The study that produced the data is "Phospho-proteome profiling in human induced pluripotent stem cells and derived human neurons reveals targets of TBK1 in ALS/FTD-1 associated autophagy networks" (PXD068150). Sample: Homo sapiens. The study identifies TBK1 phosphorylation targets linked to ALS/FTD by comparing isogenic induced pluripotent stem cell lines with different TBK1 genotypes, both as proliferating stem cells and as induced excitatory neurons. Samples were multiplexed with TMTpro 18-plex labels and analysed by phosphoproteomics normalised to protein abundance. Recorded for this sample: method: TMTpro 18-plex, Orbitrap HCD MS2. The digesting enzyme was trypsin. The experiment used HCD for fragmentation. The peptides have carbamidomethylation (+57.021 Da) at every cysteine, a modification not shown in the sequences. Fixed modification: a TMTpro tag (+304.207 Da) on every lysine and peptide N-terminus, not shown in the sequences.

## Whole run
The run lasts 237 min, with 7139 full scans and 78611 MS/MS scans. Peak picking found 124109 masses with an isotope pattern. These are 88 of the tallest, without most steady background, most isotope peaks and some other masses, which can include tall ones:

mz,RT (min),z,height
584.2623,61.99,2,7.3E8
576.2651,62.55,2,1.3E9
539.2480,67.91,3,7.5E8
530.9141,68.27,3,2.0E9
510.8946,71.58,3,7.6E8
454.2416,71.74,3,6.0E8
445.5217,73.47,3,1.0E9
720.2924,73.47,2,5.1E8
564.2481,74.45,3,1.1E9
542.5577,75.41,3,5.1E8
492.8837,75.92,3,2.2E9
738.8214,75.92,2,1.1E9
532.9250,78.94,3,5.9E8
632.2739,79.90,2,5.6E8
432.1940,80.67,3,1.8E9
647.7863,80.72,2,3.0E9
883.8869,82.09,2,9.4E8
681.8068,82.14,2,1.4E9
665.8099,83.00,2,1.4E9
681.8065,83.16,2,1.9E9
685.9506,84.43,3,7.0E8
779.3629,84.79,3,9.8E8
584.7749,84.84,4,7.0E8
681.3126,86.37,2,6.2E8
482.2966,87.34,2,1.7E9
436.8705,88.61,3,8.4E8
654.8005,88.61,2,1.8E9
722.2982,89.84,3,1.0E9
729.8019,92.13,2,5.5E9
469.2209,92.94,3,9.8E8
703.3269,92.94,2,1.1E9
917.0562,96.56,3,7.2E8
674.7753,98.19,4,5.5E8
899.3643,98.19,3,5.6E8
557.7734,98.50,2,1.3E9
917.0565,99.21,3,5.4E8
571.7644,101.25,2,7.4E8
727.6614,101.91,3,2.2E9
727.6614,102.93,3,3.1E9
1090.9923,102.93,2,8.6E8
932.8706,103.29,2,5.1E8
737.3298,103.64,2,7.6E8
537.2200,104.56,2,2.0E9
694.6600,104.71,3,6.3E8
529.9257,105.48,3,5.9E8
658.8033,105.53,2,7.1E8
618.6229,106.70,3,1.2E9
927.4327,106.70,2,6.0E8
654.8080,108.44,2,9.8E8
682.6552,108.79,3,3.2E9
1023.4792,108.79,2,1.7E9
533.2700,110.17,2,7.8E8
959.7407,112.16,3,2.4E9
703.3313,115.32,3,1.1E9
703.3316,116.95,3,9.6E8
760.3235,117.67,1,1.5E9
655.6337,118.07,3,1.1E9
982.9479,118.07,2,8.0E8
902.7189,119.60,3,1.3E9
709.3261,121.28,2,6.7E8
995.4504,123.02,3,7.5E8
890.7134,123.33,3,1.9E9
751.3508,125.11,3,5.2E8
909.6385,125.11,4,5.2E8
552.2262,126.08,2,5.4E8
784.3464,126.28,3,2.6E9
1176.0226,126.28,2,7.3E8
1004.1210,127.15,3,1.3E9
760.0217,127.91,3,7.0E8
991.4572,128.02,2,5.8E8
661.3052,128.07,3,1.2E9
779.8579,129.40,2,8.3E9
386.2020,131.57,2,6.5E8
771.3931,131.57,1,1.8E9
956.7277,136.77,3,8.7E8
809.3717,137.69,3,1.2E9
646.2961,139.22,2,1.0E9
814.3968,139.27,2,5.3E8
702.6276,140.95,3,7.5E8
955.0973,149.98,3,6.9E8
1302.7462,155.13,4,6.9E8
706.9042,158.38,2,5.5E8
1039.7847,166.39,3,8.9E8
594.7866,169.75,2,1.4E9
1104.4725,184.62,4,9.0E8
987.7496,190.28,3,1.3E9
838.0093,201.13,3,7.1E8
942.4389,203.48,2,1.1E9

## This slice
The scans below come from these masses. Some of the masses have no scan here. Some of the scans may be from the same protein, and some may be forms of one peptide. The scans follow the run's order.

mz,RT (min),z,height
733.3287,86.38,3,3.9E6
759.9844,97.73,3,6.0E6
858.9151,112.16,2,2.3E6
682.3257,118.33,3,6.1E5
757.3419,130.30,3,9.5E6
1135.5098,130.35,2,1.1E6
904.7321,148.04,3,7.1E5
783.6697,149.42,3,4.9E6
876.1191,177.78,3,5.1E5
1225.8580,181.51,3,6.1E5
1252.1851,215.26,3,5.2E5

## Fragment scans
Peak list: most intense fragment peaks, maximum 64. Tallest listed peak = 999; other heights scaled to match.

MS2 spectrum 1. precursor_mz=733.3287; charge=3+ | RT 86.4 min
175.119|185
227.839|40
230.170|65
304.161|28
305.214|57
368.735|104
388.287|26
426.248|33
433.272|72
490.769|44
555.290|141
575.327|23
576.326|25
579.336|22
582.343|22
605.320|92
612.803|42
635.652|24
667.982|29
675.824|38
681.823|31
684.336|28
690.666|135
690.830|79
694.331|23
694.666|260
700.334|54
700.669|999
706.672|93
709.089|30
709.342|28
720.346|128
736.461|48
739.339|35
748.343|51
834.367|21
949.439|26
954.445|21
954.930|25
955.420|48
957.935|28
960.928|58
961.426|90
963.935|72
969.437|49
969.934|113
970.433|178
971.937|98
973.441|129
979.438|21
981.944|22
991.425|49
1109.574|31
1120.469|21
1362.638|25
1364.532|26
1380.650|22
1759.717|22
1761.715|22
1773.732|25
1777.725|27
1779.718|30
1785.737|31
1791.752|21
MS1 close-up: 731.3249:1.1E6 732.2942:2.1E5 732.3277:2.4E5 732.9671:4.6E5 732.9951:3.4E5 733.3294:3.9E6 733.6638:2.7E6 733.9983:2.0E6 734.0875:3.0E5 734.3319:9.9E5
Proposed peptide: QGDDSS(ph)DEEDKER (55%); or QGDDS(ph)SDEEDKER (40%)
Source protein: Syntaxin-4 (STX4, Q12846)
Peak labels (top candidate):
175.119|185 y1
227.839|40 unknown
230.170|65 unknown
304.161|28 y2
305.214|57 intact tag
368.735|104 y3²⁺
388.287|26 unknown
426.248|33 y4²⁺
433.272|72 b1
490.769|44 y5²⁺
555.290|141 y6²⁺
575.327|23 unknown
576.326|25 unknown
579.336|22 unknown
582.343|22 unknown
605.320|92 b3
612.803|42 y7²⁺
635.652|24 unknown
667.982|29 unknown
675.824|38 unknown
681.823|31 unknown
684.336|28 unknown
690.666|135 unknown
690.830|79 y9-H3PO4²⁺
694.331|23 unknown
694.666|260 unknown
700.334|54 unknown
700.669|999 parent-H3PO4³⁺
706.672|93 unknown
709.089|30 unknown
709.342|28 unknown
720.346|128 b4
736.461|48 y3
739.339|35 unknown
748.343|51 y10-H3PO4²⁺
834.367|21 y12-H3PO4²⁺
949.439|26 unknown
954.445|21 unknown
954.930|25 unknown
955.420|48 unknown
957.935|28 unknown
960.928|58 unknown
961.426|90 unknown
963.935|72 unknown
969.437|49 unknown
969.934|113 unknown
970.433|178 unknown
971.937|98 unknown
973.441|129 unknown
979.438|21 unknown
981.944|22 unknown
991.425|49 b7-H3PO4
1109.574|31 y6
1120.469|21 b8-H3PO4
1362.638|25 unknown
1364.532|26 b10-H3PO4
1380.650|22 y9-H3PO4
1759.717|22 unknown
1761.715|22 unknown
1773.732|25 unknown
1777.725|27 unknown
1779.718|30 unknown
1785.737|31 unknown
1791.752|21 unknown

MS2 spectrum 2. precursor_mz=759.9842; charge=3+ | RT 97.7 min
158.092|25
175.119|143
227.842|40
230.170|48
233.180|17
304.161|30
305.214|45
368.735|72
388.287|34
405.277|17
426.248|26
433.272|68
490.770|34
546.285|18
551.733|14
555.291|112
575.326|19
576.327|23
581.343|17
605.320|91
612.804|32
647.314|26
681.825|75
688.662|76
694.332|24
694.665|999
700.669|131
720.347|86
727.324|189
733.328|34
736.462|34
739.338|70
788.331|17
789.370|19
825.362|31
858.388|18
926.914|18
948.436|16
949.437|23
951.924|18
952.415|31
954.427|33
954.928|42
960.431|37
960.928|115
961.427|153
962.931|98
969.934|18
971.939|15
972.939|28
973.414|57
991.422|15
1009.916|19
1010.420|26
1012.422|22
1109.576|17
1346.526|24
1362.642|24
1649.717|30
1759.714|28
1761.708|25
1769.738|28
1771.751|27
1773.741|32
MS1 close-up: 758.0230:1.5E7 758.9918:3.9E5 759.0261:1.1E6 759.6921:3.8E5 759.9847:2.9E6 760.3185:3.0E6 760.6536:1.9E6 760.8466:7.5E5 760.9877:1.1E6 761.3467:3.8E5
Proposed peptide: QGDDS(ph)S(ph)DEEDKER (99%)
Source protein: Syntaxin-4 (STX4, Q12846)
Peak labels:
158.092|25 y1-NH3
175.119|143 y1
227.842|40 unknown
230.170|48 unknown
233.180|17 unknown
304.161|30 y2
305.214|45 intact tag
368.735|72 y3²⁺
388.287|34 unknown
405.277|17 a1
426.248|26 y4²⁺
433.272|68 b1
490.770|34 y5²⁺
546.285|18 y6-H2O²⁺
551.733|14 unknown
555.291|112 y6²⁺
575.326|19 unknown
576.327|23 unknown
581.343|17 unknown
605.320|91 b3
612.804|32 y7²⁺
647.314|26 y8-H3PO4²⁺
681.825|75 unknown
688.662|76 unknown
694.332|24 unknown
694.665|999 unknown
700.669|131 unknown
720.347|86 b4
727.324|189 parent-H3PO4³⁺
733.328|34 unknown
736.462|34 y3
739.338|70 unknown
788.331|17 y10-H3PO4²⁺
789.370|19 b5-H3PO4
825.362|31 unknown
858.388|18 unknown
926.914|18 unknown
948.436|16 unknown
949.437|23 unknown
951.924|18 unknown
952.415|31 unknown
954.427|33 unknown
954.928|42 unknown
960.431|37 unknown
960.928|115 unknown
961.427|153 unknown
962.931|98 unknown
969.934|18 unknown
971.939|15 unknown
972.939|28 unknown
973.414|57 unknown
991.422|15 unknown
1009.916|19 unknown
1010.420|26 unknown
1012.422|22 unknown
1109.576|17 y6
1346.526|24 unknown
1362.642|24 unknown
1649.717|30 unknown
1759.714|28 unknown
1761.708|25 unknown
1769.738|28 unknown
1771.751|27 unknown
1773.741|32 unknown

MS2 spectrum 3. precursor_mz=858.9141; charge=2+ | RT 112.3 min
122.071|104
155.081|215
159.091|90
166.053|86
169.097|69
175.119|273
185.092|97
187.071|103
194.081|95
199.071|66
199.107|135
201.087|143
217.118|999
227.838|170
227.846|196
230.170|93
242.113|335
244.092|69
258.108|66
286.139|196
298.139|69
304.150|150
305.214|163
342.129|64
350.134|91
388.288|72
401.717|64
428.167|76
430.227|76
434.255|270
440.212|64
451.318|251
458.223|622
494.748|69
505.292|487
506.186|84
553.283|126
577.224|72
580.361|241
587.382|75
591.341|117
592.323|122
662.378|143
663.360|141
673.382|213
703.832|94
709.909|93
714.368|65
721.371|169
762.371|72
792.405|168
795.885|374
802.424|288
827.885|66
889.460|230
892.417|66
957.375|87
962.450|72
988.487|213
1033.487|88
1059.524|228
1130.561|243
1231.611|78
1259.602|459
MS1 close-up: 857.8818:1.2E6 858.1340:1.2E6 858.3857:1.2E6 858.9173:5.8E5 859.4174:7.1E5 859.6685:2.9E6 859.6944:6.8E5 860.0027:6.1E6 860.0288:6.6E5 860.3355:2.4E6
Proposed peptide: EAPAEGEAAEPGSPT (99%)
Source protein: Myristoylated alanine-rich C-kinase substrate (MARCKS, P29966)
Peak labels:
122.071|104 unknown
155.081|215 PG internal
159.091|90 unknown
166.053|86 unknown
169.097|69 AP internal
175.119|273 unknown
185.092|97 SP internal
187.071|103 EG internal
194.081|95 unknown
199.071|66 unknown
199.107|135 y2-H2O
201.087|143 AE internal
217.118|999 y2
227.838|170 unknown
227.846|196 unknown
230.170|93 unknown
242.113|335 PGS internal
244.092|69 unknown
258.108|66 AEG internal
286.139|196 y3-H2O
298.139|69 PAE internal
304.150|150 y3
305.214|163 intact tag
342.129|64 unknown
350.134|91 unknown
388.288|72 unknown
401.717|64 unknown
428.167|76 unknown
430.227|76 unknown
434.255|270 b1
440.212|64 y5-H2O
451.318|251 unknown
458.223|622 y5
494.748|69 unknown
505.292|487 b2
506.186|84 unknown
553.283|126 unknown
577.224|72 unknown
580.361|241 unknown
587.382|75 unknown
591.341|117 unknown
592.323|122 unknown
662.378|143 unknown
663.360|141 unknown
673.382|213 b4
703.832|94 unknown
709.909|93 unknown
714.368|65 unknown
721.371|169 unknown
762.371|72 unknown
792.405|168 unknown
795.885|374 unknown
802.424|288 b5
827.885|66 unknown
889.460|230 unknown
892.417|66 unknown
957.375|87 unknown
962.450|72 unknown
988.487|213 b7
1033.487|88 unknown
1059.524|228 b8
1130.561|243 b9
1231.611|78 a10
1259.602|459 b10

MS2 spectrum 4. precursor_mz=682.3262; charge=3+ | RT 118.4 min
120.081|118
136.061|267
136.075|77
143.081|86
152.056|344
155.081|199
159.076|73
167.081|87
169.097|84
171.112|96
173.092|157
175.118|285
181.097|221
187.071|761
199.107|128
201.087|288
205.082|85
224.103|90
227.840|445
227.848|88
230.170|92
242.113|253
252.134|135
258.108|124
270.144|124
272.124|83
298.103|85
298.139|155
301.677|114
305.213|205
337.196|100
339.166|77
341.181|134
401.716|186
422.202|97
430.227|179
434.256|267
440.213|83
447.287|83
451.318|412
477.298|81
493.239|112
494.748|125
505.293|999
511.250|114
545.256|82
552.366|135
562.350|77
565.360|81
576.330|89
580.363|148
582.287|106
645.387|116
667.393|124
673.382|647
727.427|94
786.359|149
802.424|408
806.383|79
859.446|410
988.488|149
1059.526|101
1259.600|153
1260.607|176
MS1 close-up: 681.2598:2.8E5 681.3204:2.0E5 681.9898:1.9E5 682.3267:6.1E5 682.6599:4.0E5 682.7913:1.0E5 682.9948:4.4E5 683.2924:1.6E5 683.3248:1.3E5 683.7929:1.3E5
Compared with scan 3, this peptide measures about 328.14 Da heavier. The peaks in common include scan 3's b1, b2, b4, b5, b7, b8 and b10. Moved by the same mass: that scan's y2 to 545.256 (y6 here), y5 to 786.359 (y9 here).
Proposed peptide: EAPAEGEAAEPGSPTAAEG (99%)
Source protein: Myristoylated alanine-rich C-kinase substrate (MARCKS, P29966)
Peak labels:
120.081|118 unknown
136.061|267 unknown
136.075|77 unknown
143.081|86 unknown
152.056|344 unknown
155.081|199 unknown
159.076|73 unknown
167.081|87 unknown
169.097|84 unknown
171.112|96 unknown
173.092|157 unknown
175.118|285 unknown
181.097|221 unknown
187.071|761 y2-H2O
199.107|128 unknown
201.087|288 unknown
205.082|85 y2
224.103|90 PGS-H2O internal
227.840|445 unknown
227.848|88 unknown
230.170|92 unknown
242.113|253 PGS internal
252.134|135 PTA-H2O internal
258.108|124 y3-H2O
270.144|124 PTA internal
272.124|83 EAA internal
298.103|85 unknown
298.139|155 PAE internal
301.677|114 unknown
305.213|205 intact tag
337.196|100 unknown
339.166|77 PGSP internal
341.181|134 PTAA internal
401.716|186 unknown
422.202|97 unknown
430.227|179 unknown
434.256|267 b1
440.213|83 PGSPT internal
447.287|83 unknown
451.318|412 unknown
477.298|81 a2
493.239|112 unknown
494.748|125 unknown
505.293|999 b2
511.250|114 PGSPTA internal
545.256|82 y6
552.366|135 unknown
562.350|77 unknown
565.360|81 unknown
576.330|89 unknown
580.363|148 unknown
582.287|106 unknown
645.387|116 a4
667.393|124 unknown
673.382|647 b4
727.427|94 unknown
786.359|149 y9
802.424|408 b5
806.383|79 unknown
859.446|410 b6
988.488|149 b7
1059.526|101 b8
1259.600|153 b10
1260.607|176 b10 M+1

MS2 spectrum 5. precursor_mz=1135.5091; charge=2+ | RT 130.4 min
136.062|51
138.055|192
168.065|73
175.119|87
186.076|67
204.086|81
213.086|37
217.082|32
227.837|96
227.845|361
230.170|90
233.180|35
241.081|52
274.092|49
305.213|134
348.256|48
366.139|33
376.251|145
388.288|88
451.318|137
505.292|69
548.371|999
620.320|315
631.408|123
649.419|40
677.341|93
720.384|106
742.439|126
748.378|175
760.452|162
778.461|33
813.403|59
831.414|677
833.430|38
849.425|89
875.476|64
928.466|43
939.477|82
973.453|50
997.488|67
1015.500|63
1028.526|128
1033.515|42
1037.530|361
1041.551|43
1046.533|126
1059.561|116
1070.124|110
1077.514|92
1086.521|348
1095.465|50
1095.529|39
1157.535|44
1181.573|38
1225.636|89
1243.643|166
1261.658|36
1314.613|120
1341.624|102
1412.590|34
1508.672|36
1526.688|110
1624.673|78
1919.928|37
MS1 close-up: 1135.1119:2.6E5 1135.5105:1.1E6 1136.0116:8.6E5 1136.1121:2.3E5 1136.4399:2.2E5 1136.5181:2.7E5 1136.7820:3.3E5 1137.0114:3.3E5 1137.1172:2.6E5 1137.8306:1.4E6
Proposed peptide: AEDGATPSPS(ph)N(deam)ET(ph)PK (90%)
Source protein: Myristoylated alanine-rich C-kinase substrate (MARCKS, P29966)
Peak labels:
136.062|51 unknown
138.055|192 unknown
168.065|73 unknown
175.119|87 unknown
186.076|67 unknown
204.086|81 unknown
213.086|37 unknown
217.082|32 unknown
227.837|96 unknown
227.845|361 unknown
230.170|90 unknown
233.180|35 unknown
241.081|52 unknown
274.092|49 unknown
305.213|134 intact tag
348.256|48 a1
366.139|33 unknown
376.251|145 b1
388.288|88 unknown
451.318|137 y1
505.292|69 b2
548.371|999 y2
620.320|315 b3
631.408|123 y3-H3PO4
649.419|40 unknown
677.341|93 b4
720.384|106 a5
742.439|126 unknown
748.378|175 b5
760.452|162 y4-H3PO4
778.461|33 unknown
813.403|59 unknown
831.414|677 b6-H2O
833.430|38 unknown
849.425|89 b6
875.476|64 y5-H3PO4
928.466|43 b7-H2O
939.477|82 unknown
973.453|50 y5
997.488|67 unknown
1015.500|63 b8-H2O
1028.526|128 unknown
1033.515|42 b8
1037.530|361 unknown
1041.551|43 unknown
1046.533|126 unknown
1059.561|116 unknown
1070.124|110 unknown
1077.514|92 unknown
1086.521|348 parent-H3PO4²⁺
1095.465|50 unknown
1095.529|39 unknown
1157.535|44 unknown
1181.573|38 unknown
1225.636|89 unknown
1243.643|166 unknown
1261.658|36 unknown
1314.613|120 b11-H3PO4
1341.624|102 unknown
1412.590|34 b11
1508.672|36 unknown
1526.688|110 unknown
1624.673|78 b13-H3PO4
1919.928|37 unknown

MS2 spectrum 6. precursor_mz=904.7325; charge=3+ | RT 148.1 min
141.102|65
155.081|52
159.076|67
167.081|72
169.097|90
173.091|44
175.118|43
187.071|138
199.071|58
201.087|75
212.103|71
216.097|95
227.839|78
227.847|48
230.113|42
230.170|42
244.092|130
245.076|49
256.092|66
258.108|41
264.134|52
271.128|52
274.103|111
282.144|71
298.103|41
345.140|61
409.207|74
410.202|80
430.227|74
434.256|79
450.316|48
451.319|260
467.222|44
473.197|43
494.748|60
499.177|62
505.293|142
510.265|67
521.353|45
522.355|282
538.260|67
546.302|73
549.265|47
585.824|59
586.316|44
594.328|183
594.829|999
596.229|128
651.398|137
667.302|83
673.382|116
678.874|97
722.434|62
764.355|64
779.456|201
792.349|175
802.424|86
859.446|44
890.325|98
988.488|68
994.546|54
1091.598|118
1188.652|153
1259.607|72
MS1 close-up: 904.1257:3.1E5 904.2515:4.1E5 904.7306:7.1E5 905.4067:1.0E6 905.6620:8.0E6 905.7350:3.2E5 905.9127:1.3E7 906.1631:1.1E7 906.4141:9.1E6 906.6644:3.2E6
Relative to scan 4, the neutral mass is about 667.22 Da heavier. The peaks in common include scan 4's b1, b2, b4, b5, b6, b7 and b10.
Proposed peptide: EAPAEGEAAEPGS(ph)PTAAEGEAASAAS (80%); or EAPAEGEAAEPGSPT(ph)AAEGEAASAAS (5%); or something unlisted (15%)
Source protein: Myristoylated alanine-rich C-kinase substrate (MARCKS, P29966)
Peak labels (top candidate):
141.102|65 unknown
155.081|52 unknown
159.076|67 y2-H2O
167.081|72 unknown
169.097|90 unknown
173.091|44 unknown
175.118|43 unknown
187.071|138 unknown
199.071|58 unknown
201.087|75 unknown
212.103|71 unknown
216.097|95 unknown
227.839|78 unknown
227.847|48 unknown
230.113|42 y3-H2O
230.170|42 unknown
244.092|130 unknown
245.076|49 unknown
256.092|66 unknown
258.108|41 unknown
264.134|52 unknown
271.128|52 unknown
274.103|111 unknown
282.144|71 unknown
298.103|41 unknown
345.140|61 unknown
409.207|74 unknown
410.202|80 unknown
430.227|74 unknown
434.256|79 b1
450.316|48 unknown
451.319|260 unknown
467.222|44 unknown
473.197|43 unknown
494.748|60 unknown
499.177|62 unknown
505.293|142 b2
510.265|67 unknown
521.353|45 unknown
522.355|282 unknown
538.260|67 unknown
546.302|73 unknown
549.265|47 unknown
585.824|59 unknown
586.316|44 unknown
594.328|183 unknown
594.829|999 unknown
596.229|128 unknown
651.398|137 unknown
667.302|83 unknown
673.382|116 b4
678.874|97 unknown
722.434|62 unknown
764.355|64 unknown
779.456|201 unknown
792.349|175 unknown
802.424|86 b5
859.446|44 b6
890.325|98 unknown
988.488|68 b7
994.546|54 unknown
1091.598|118 unknown
1188.652|153 unknown
1259.607|72 b10

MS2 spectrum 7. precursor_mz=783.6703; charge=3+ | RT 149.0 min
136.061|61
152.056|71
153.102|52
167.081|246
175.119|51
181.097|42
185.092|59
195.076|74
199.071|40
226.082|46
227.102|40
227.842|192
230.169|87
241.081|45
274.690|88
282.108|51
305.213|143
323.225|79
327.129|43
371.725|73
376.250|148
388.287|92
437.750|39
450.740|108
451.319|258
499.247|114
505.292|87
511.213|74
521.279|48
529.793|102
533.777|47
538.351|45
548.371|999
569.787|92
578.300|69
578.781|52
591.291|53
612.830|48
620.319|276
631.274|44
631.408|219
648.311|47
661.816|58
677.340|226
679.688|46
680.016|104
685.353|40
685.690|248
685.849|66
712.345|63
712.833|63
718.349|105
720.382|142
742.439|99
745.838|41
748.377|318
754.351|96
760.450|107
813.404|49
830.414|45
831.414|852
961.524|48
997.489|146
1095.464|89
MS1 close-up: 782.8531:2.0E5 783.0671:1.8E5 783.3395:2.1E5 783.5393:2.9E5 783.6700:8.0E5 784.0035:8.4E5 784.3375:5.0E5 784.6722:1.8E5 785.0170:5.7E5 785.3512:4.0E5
Compared with scan 5, this peptide measures about 78.99 Da heavier. The peaks in common include scan 5's b1, b2, b3, b4, b5, y1 and y2.
Proposed peptide: AEDGAT(ph)PS(ph)PSNET(ph)PK (98%)
Source protein: Myristoylated alanine-rich C-kinase substrate (MARCKS, P29966)
Peak labels:
136.061|61 unknown
152.056|71 unknown
153.102|52 unknown
167.081|246 PS-H2O internal
175.119|51 unknown
181.097|42 unknown
185.092|59 PS internal
195.076|74 unknown
199.071|40 unknown
226.082|46 unknown
227.102|40 unknown
227.842|192 unknown
230.169|87 unknown
241.081|45 unknown
274.690|88 y2²⁺
282.108|51 unknown
305.213|143 intact tag
323.225|79 unknown
327.129|43 unknown
371.725|73 unknown
376.250|148 b1
388.287|92 unknown
437.750|39 y5-H3PO4²⁺
450.740|108 unknown
451.319|258 y1
499.247|114 unknown
505.292|87 b2
511.213|74 unknown
521.279|48 unknown
529.793|102 y7-H3PO4²⁺
533.777|47 unknown
538.351|45 unknown
548.371|999 y2
569.787|92 unknown
578.300|69 unknown
578.781|52 y7²⁺
591.291|53 unknown
612.830|48 unknown
620.319|276 b3
631.274|44 unknown
631.408|219 y3-H3PO4
648.311|47 unknown
661.816|58 y9-H3PO4²⁺
677.340|226 b4
679.688|46 unknown
680.016|104 unknown
685.353|40 unknown
685.690|248 unknown
685.849|66 unknown
712.345|63 unknown
712.833|63 unknown
718.349|105 unknown
720.382|142 a5
742.439|99 unknown
745.838|41 unknown
748.377|318 b5
754.351|96 unknown
760.450|107 y4-H3PO4
813.404|49 unknown
830.414|45 unknown
831.414|852 b6-H3PO4
961.524|48 y6-H3PO4
997.489|146 unknown
1095.464|89 b8-H3PO4

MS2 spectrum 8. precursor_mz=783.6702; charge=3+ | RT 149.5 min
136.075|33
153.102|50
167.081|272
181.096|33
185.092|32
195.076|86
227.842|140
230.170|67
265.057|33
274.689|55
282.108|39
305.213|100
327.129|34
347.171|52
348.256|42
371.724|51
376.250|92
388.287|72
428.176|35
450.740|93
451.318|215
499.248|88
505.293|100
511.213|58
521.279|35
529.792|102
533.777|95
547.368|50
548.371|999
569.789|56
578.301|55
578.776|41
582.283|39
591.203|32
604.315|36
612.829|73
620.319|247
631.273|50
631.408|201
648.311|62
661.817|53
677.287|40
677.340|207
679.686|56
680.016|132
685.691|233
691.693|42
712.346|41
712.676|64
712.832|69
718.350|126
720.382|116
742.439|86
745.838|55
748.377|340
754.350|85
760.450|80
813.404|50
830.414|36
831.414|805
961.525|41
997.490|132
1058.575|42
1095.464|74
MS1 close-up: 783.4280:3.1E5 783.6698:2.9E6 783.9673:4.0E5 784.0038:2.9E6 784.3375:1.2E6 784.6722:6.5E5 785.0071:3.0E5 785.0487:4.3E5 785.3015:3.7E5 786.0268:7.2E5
Same precursor as scan 7. Recurring here: that scan's b2, b3, b4, b5, y1, y2, y2²⁺ and y7²⁺.
Proposed peptide: AEDGAT(ph)PS(ph)PSNET(ph)PK (95%)
Source protein: Myristoylated alanine-rich C-kinase substrate (MARCKS, P29966)
Peak labels:
136.075|33 unknown
153.102|50 unknown
167.081|272 PS-H2O internal
181.096|33 unknown
185.092|32 PS internal
195.076|86 unknown
227.842|140 unknown
230.170|67 unknown
265.057|33 PS(ph) internal
274.689|55 y2²⁺
282.108|39 unknown
305.213|100 intact tag
327.129|34 unknown
347.171|52 unknown
348.256|42 a1
371.724|51 unknown
376.250|92 b1
388.287|72 unknown
428.176|35 PSNE internal
450.740|93 unknown
451.318|215 y1
499.248|88 unknown
505.293|100 b2
511.213|58 unknown
521.279|35 unknown
529.792|102 y7-H3PO4²⁺
533.777|95 unknown
547.368|50 unknown
548.371|999 y2
569.789|56 unknown
578.301|55 unknown
578.776|41 y7²⁺
582.283|39 unknown
591.203|32 unknown
604.315|36 unknown
612.829|73 unknown
620.319|247 b3
631.273|50 unknown
631.408|201 y3-H3PO4
648.311|62 unknown
661.817|53 y9-H3PO4²⁺
677.287|40 unknown
677.340|207 b4
679.686|56 unknown
680.016|132 unknown
685.691|233 unknown
691.693|42 unknown
712.346|41 unknown
712.676|64 unknown
712.832|69 unknown
718.350|126 unknown
720.382|116 a5
742.439|86 unknown
745.838|55 unknown
748.377|340 b5
754.350|85 unknown
760.450|80 y4-H3PO4
813.404|50 unknown
830.414|36 unknown
831.414|805 b6-H3PO4
961.525|41 y6-H3PO4
997.490|132 unknown
1058.575|42 y7-H3PO4
1095.464|74 b8-H3PO4

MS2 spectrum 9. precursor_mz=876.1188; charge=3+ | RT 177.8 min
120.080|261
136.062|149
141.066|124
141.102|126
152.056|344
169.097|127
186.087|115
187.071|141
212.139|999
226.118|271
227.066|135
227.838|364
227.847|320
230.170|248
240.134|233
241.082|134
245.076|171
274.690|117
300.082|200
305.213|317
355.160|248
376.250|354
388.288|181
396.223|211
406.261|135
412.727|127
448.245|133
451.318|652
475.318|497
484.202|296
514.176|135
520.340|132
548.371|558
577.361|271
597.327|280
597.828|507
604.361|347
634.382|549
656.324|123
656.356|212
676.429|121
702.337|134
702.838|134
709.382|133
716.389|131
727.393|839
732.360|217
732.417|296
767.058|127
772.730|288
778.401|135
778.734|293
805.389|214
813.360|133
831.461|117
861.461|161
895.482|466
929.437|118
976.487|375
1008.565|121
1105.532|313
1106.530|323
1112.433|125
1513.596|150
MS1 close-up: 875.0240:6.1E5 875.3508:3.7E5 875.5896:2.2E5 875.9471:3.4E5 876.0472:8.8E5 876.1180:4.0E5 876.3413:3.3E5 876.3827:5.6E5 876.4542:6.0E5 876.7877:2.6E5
Proposed peptide: TYSAPAINAIQGGSFES(ph)PK (85%); or TYSAPAINAIQGGS(ph)FESPK (5%)
Source protein: Oxysterol-binding protein-related protein 3 (OSBPL3, Q9H4L5)
Peak labels (top candidate):
120.080|261 imm. F
136.062|149 unknown
141.066|124 unknown
141.102|126 unknown
152.056|344 unknown
169.097|127 unknown
186.087|115 unknown
187.071|141 unknown
212.139|999 unknown
226.118|271 unknown
227.066|135 unknown
227.838|364 unknown
227.847|320 unknown
230.170|248 unknown
240.134|233 APA internal
241.082|134 unknown
245.076|171 unknown
274.690|117 y2²⁺
300.082|200 unknown
305.213|317 intact tag
355.160|248 unknown
376.250|354 unknown
388.288|181 unknown
396.223|211 PAIN internal
406.261|135 b1
412.727|127 unknown
448.245|133 unknown
451.318|652 y1
475.318|497 unknown
484.202|296 unknown
514.176|135 unknown
520.340|132 unknown
548.371|558 y2
577.361|271 unknown
597.327|280 unknown
597.828|507 unknown
604.361|347 unknown
634.382|549 unknown
656.324|123 unknown
656.356|212 b3
676.429|121 unknown
702.337|134 unknown
702.838|134 unknown
709.382|133 b4-H2O
716.389|131 unknown
727.393|839 b4
732.360|217 unknown
732.417|296 unknown
767.058|127 unknown
772.730|288 unknown
778.401|135 unknown
778.734|293 unknown
805.389|214 unknown
813.360|133 unknown
831.461|117 unknown
861.461|161 unknown
895.482|466 b6
929.437|118 unknown
976.487|375 unknown
1008.565|121 b7
1105.532|313 unknown
1106.530|323 unknown
1112.433|125 unknown
1513.596|150 unknown

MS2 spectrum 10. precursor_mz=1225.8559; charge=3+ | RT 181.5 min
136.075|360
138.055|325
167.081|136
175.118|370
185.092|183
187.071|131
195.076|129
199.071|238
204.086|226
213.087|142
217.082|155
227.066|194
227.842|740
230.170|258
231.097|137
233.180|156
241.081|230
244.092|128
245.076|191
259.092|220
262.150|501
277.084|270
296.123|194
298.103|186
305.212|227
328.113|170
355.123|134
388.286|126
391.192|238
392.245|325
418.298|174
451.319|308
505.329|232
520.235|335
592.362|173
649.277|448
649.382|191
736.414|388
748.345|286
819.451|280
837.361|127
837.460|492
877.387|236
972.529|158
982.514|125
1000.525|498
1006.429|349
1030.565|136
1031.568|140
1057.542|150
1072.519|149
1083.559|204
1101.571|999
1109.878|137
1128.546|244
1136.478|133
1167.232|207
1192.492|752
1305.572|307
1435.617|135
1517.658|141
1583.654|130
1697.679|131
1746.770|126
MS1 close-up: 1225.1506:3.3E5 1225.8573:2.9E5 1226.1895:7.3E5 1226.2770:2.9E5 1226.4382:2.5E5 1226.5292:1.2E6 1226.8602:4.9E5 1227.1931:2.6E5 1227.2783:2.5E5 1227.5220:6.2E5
Proposed peptide: SISGSTYTPS(ph)EAGN(deam)ELDM(ox)ELGEEEVEEESR (85%); or something unlisted (15%)
Source protein: Repressor of RNA polymerase III transcription MAF1 homolog (MAF1, Q9H063)
Peak labels:
136.075|360 imm. Y
138.055|325 unknown
167.081|136 unknown
175.118|370 y1
185.092|183 unknown
187.071|131 GE internal
195.076|129 unknown
199.071|238 ES-H2O internal
204.086|226 unknown
213.087|142 unknown
217.082|155 ES internal
227.066|194 N(deam)E-H2O internal
227.842|740 unknown
230.170|258 unknown
231.097|137 EE-CO internal
233.180|156 unknown
241.081|230 EE-H2O internal
244.092|128 AGN(deam) internal
245.076|191 N(deam)E internal
259.092|220 EE internal
262.150|501 y2
277.084|270 M(ox)E internal
296.123|194 unknown
298.103|186 unknown
305.212|227 intact tag
328.113|170 unknown
355.123|134 unknown
388.286|126 unknown
391.192|238 y3
392.245|325 b1
418.298|174 unknown
451.319|308 unknown
505.329|232 b2
520.235|335 y4
592.362|173 b3
649.277|448 y5
649.382|191 b4
736.414|388 b5
748.345|286 y6
819.451|280 b6-H2O
837.361|127 unknown
837.460|492 b6
877.387|236 y7
972.529|158 a7
982.514|125 b7-H2O
1000.525|498 b7
1006.429|349 y8
1030.565|136 unknown
1031.568|140 unknown
1057.542|150 unknown
1072.519|149 unknown
1083.559|204 b8-H2O
1101.571|999 b8
1109.878|137 unknown
1128.546|244 unknown
1136.478|133 unknown
1167.232|207 unknown
1192.492|752 y10
1305.572|307 y11
1435.617|135 unknown
1517.658|141 y13-CH4SO
1583.654|130 unknown
1697.679|131 unknown
1746.770|126 unknown

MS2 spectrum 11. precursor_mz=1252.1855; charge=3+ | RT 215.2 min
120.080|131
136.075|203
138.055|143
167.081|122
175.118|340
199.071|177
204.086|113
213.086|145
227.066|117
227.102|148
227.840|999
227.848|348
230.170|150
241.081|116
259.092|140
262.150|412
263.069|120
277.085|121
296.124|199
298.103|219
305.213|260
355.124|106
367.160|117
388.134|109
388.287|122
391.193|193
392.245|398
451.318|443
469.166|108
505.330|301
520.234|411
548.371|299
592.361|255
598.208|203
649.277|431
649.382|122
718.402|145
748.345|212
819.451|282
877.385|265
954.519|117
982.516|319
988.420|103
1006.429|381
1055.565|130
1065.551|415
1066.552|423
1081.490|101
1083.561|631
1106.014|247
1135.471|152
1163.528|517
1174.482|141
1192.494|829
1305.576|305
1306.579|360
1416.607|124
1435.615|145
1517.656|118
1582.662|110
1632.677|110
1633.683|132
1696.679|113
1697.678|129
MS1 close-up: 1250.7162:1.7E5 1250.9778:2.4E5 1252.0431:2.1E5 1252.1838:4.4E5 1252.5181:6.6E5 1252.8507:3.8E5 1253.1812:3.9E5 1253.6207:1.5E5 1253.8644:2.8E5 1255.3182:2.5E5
Proposed peptide: SISGS(ph)TYTPS(ph)EAGNELDM(ox)ELGEEEVEEESR (50%); or SISGS(ph)TYT(ph)PSEAGNELDM(ox)ELGEEEVEEESR (25%); or SISGST(ph)YTPS(ph)EAGNELDM(ox)ELGEEEVEEESR (15%); or SISGST(ph)YT(ph)PSEAGNELDM(ox)ELGEEEVEEESR (5%)
Source protein: Repressor of RNA polymerase III transcription MAF1 homolog (MAF1, Q9H063)
Peak labels (top candidate):
120.080|131 unknown
136.075|203 imm. Y
138.055|143 unknown
167.081|122 unknown
175.118|340 y1
199.071|177 unknown
204.086|113 unknown
213.086|145 unknown
227.066|117 unknown
227.102|148 unknown
227.840|999 unknown
227.848|348 unknown
230.170|150 unknown
241.081|116 EE-H2O internal
259.092|140 EE internal
262.150|412 y2
263.069|120 DM(ox) internal
277.085|121 M(ox)E internal
296.124|199 unknown
298.103|219 unknown
305.213|260 intact tag
355.124|106 unknown
367.160|117 unknown
388.134|109 EEE internal
388.287|122 unknown
391.193|193 y3
392.245|398 b1
451.318|443 unknown
469.166|108 unknown
505.330|301 b2
520.234|411 y4
548.371|299 unknown
592.361|255 b3
598.208|203 unknown
649.277|431 y5
649.382|122 b4
718.402|145 b5-H3PO4
748.345|212 y6
819.451|282 b6-H3PO4
877.385|265 y7
954.519|117 unknown
982.516|319 b7-H3PO4
988.420|103 y8-H2O
1006.429|381 y8
1055.565|130 unknown
1065.551|415 unknown
1066.552|423 unknown
1081.490|101 unknown
1083.561|631 b8-H3PO4
1106.014|247 unknown
1135.471|152 y9
1163.528|517 b8-H2O
1174.482|141 y10-H2O
1192.494|829 y10
1305.576|305 y11
1306.579|360 y11 M+1
1416.607|124 y12-H2O
1435.615|145 unknown
1517.656|118 y13-CH4SO
1582.662|110 unknown
1632.677|110 y14-CH4SO
1633.683|132 y14-CH4SO M+1
1696.679|113 y14
1697.678|129 y14 M+1

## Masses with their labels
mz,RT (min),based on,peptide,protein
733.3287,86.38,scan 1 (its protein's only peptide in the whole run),QGDDSS(ph)DEEDKER (site uncertain),STX4 (rests on one peptide)
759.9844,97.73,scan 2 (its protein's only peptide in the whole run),QGDDS(ph)S(ph)DEEDKER,STX4 (rests on one peptide)
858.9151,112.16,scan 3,EAPAEGEAAEPGSPT,MARCKS
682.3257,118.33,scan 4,EAPAEGEAAEPGSPTAAEG,MARCKS
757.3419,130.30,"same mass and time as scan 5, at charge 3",AEDGATPSPS(ph)N(deam)ET(ph)PK,MARCKS
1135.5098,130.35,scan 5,AEDGATPSPS(ph)N(deam)ET(ph)PK,MARCKS
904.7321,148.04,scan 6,EAPAEGEAAEPGS(ph)PTAAEGEAASAAS (site uncertain),MARCKS
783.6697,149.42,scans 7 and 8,AEDGAT(ph)PS(ph)PSNET(ph)PK,MARCKS
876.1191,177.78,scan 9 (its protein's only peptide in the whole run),TYSAPAINAIQGGSFES(ph)PK (site uncertain),OSBPL3 (rests on one peptide)
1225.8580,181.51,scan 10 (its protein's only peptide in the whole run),SISGSTYTPS(ph)EAGN(deam)ELDM(ox)ELGEEEVEEESR,MAF1 (rests on one peptide)
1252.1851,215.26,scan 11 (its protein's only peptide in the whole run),SISGS(ph)TYTPS(ph)EAGNELDM(ox)ELGEEEVEEESR (site uncertain),MAF1 (rests on one peptide)

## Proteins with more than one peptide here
- Scans 3, 4, 5, 6, 7 and 8: 4 peptides of Myristoylated alanine-rich C-kinase substrate (MARCKS, P29966). These scans cover residues 106-131 and 138-152 of its 332 residues.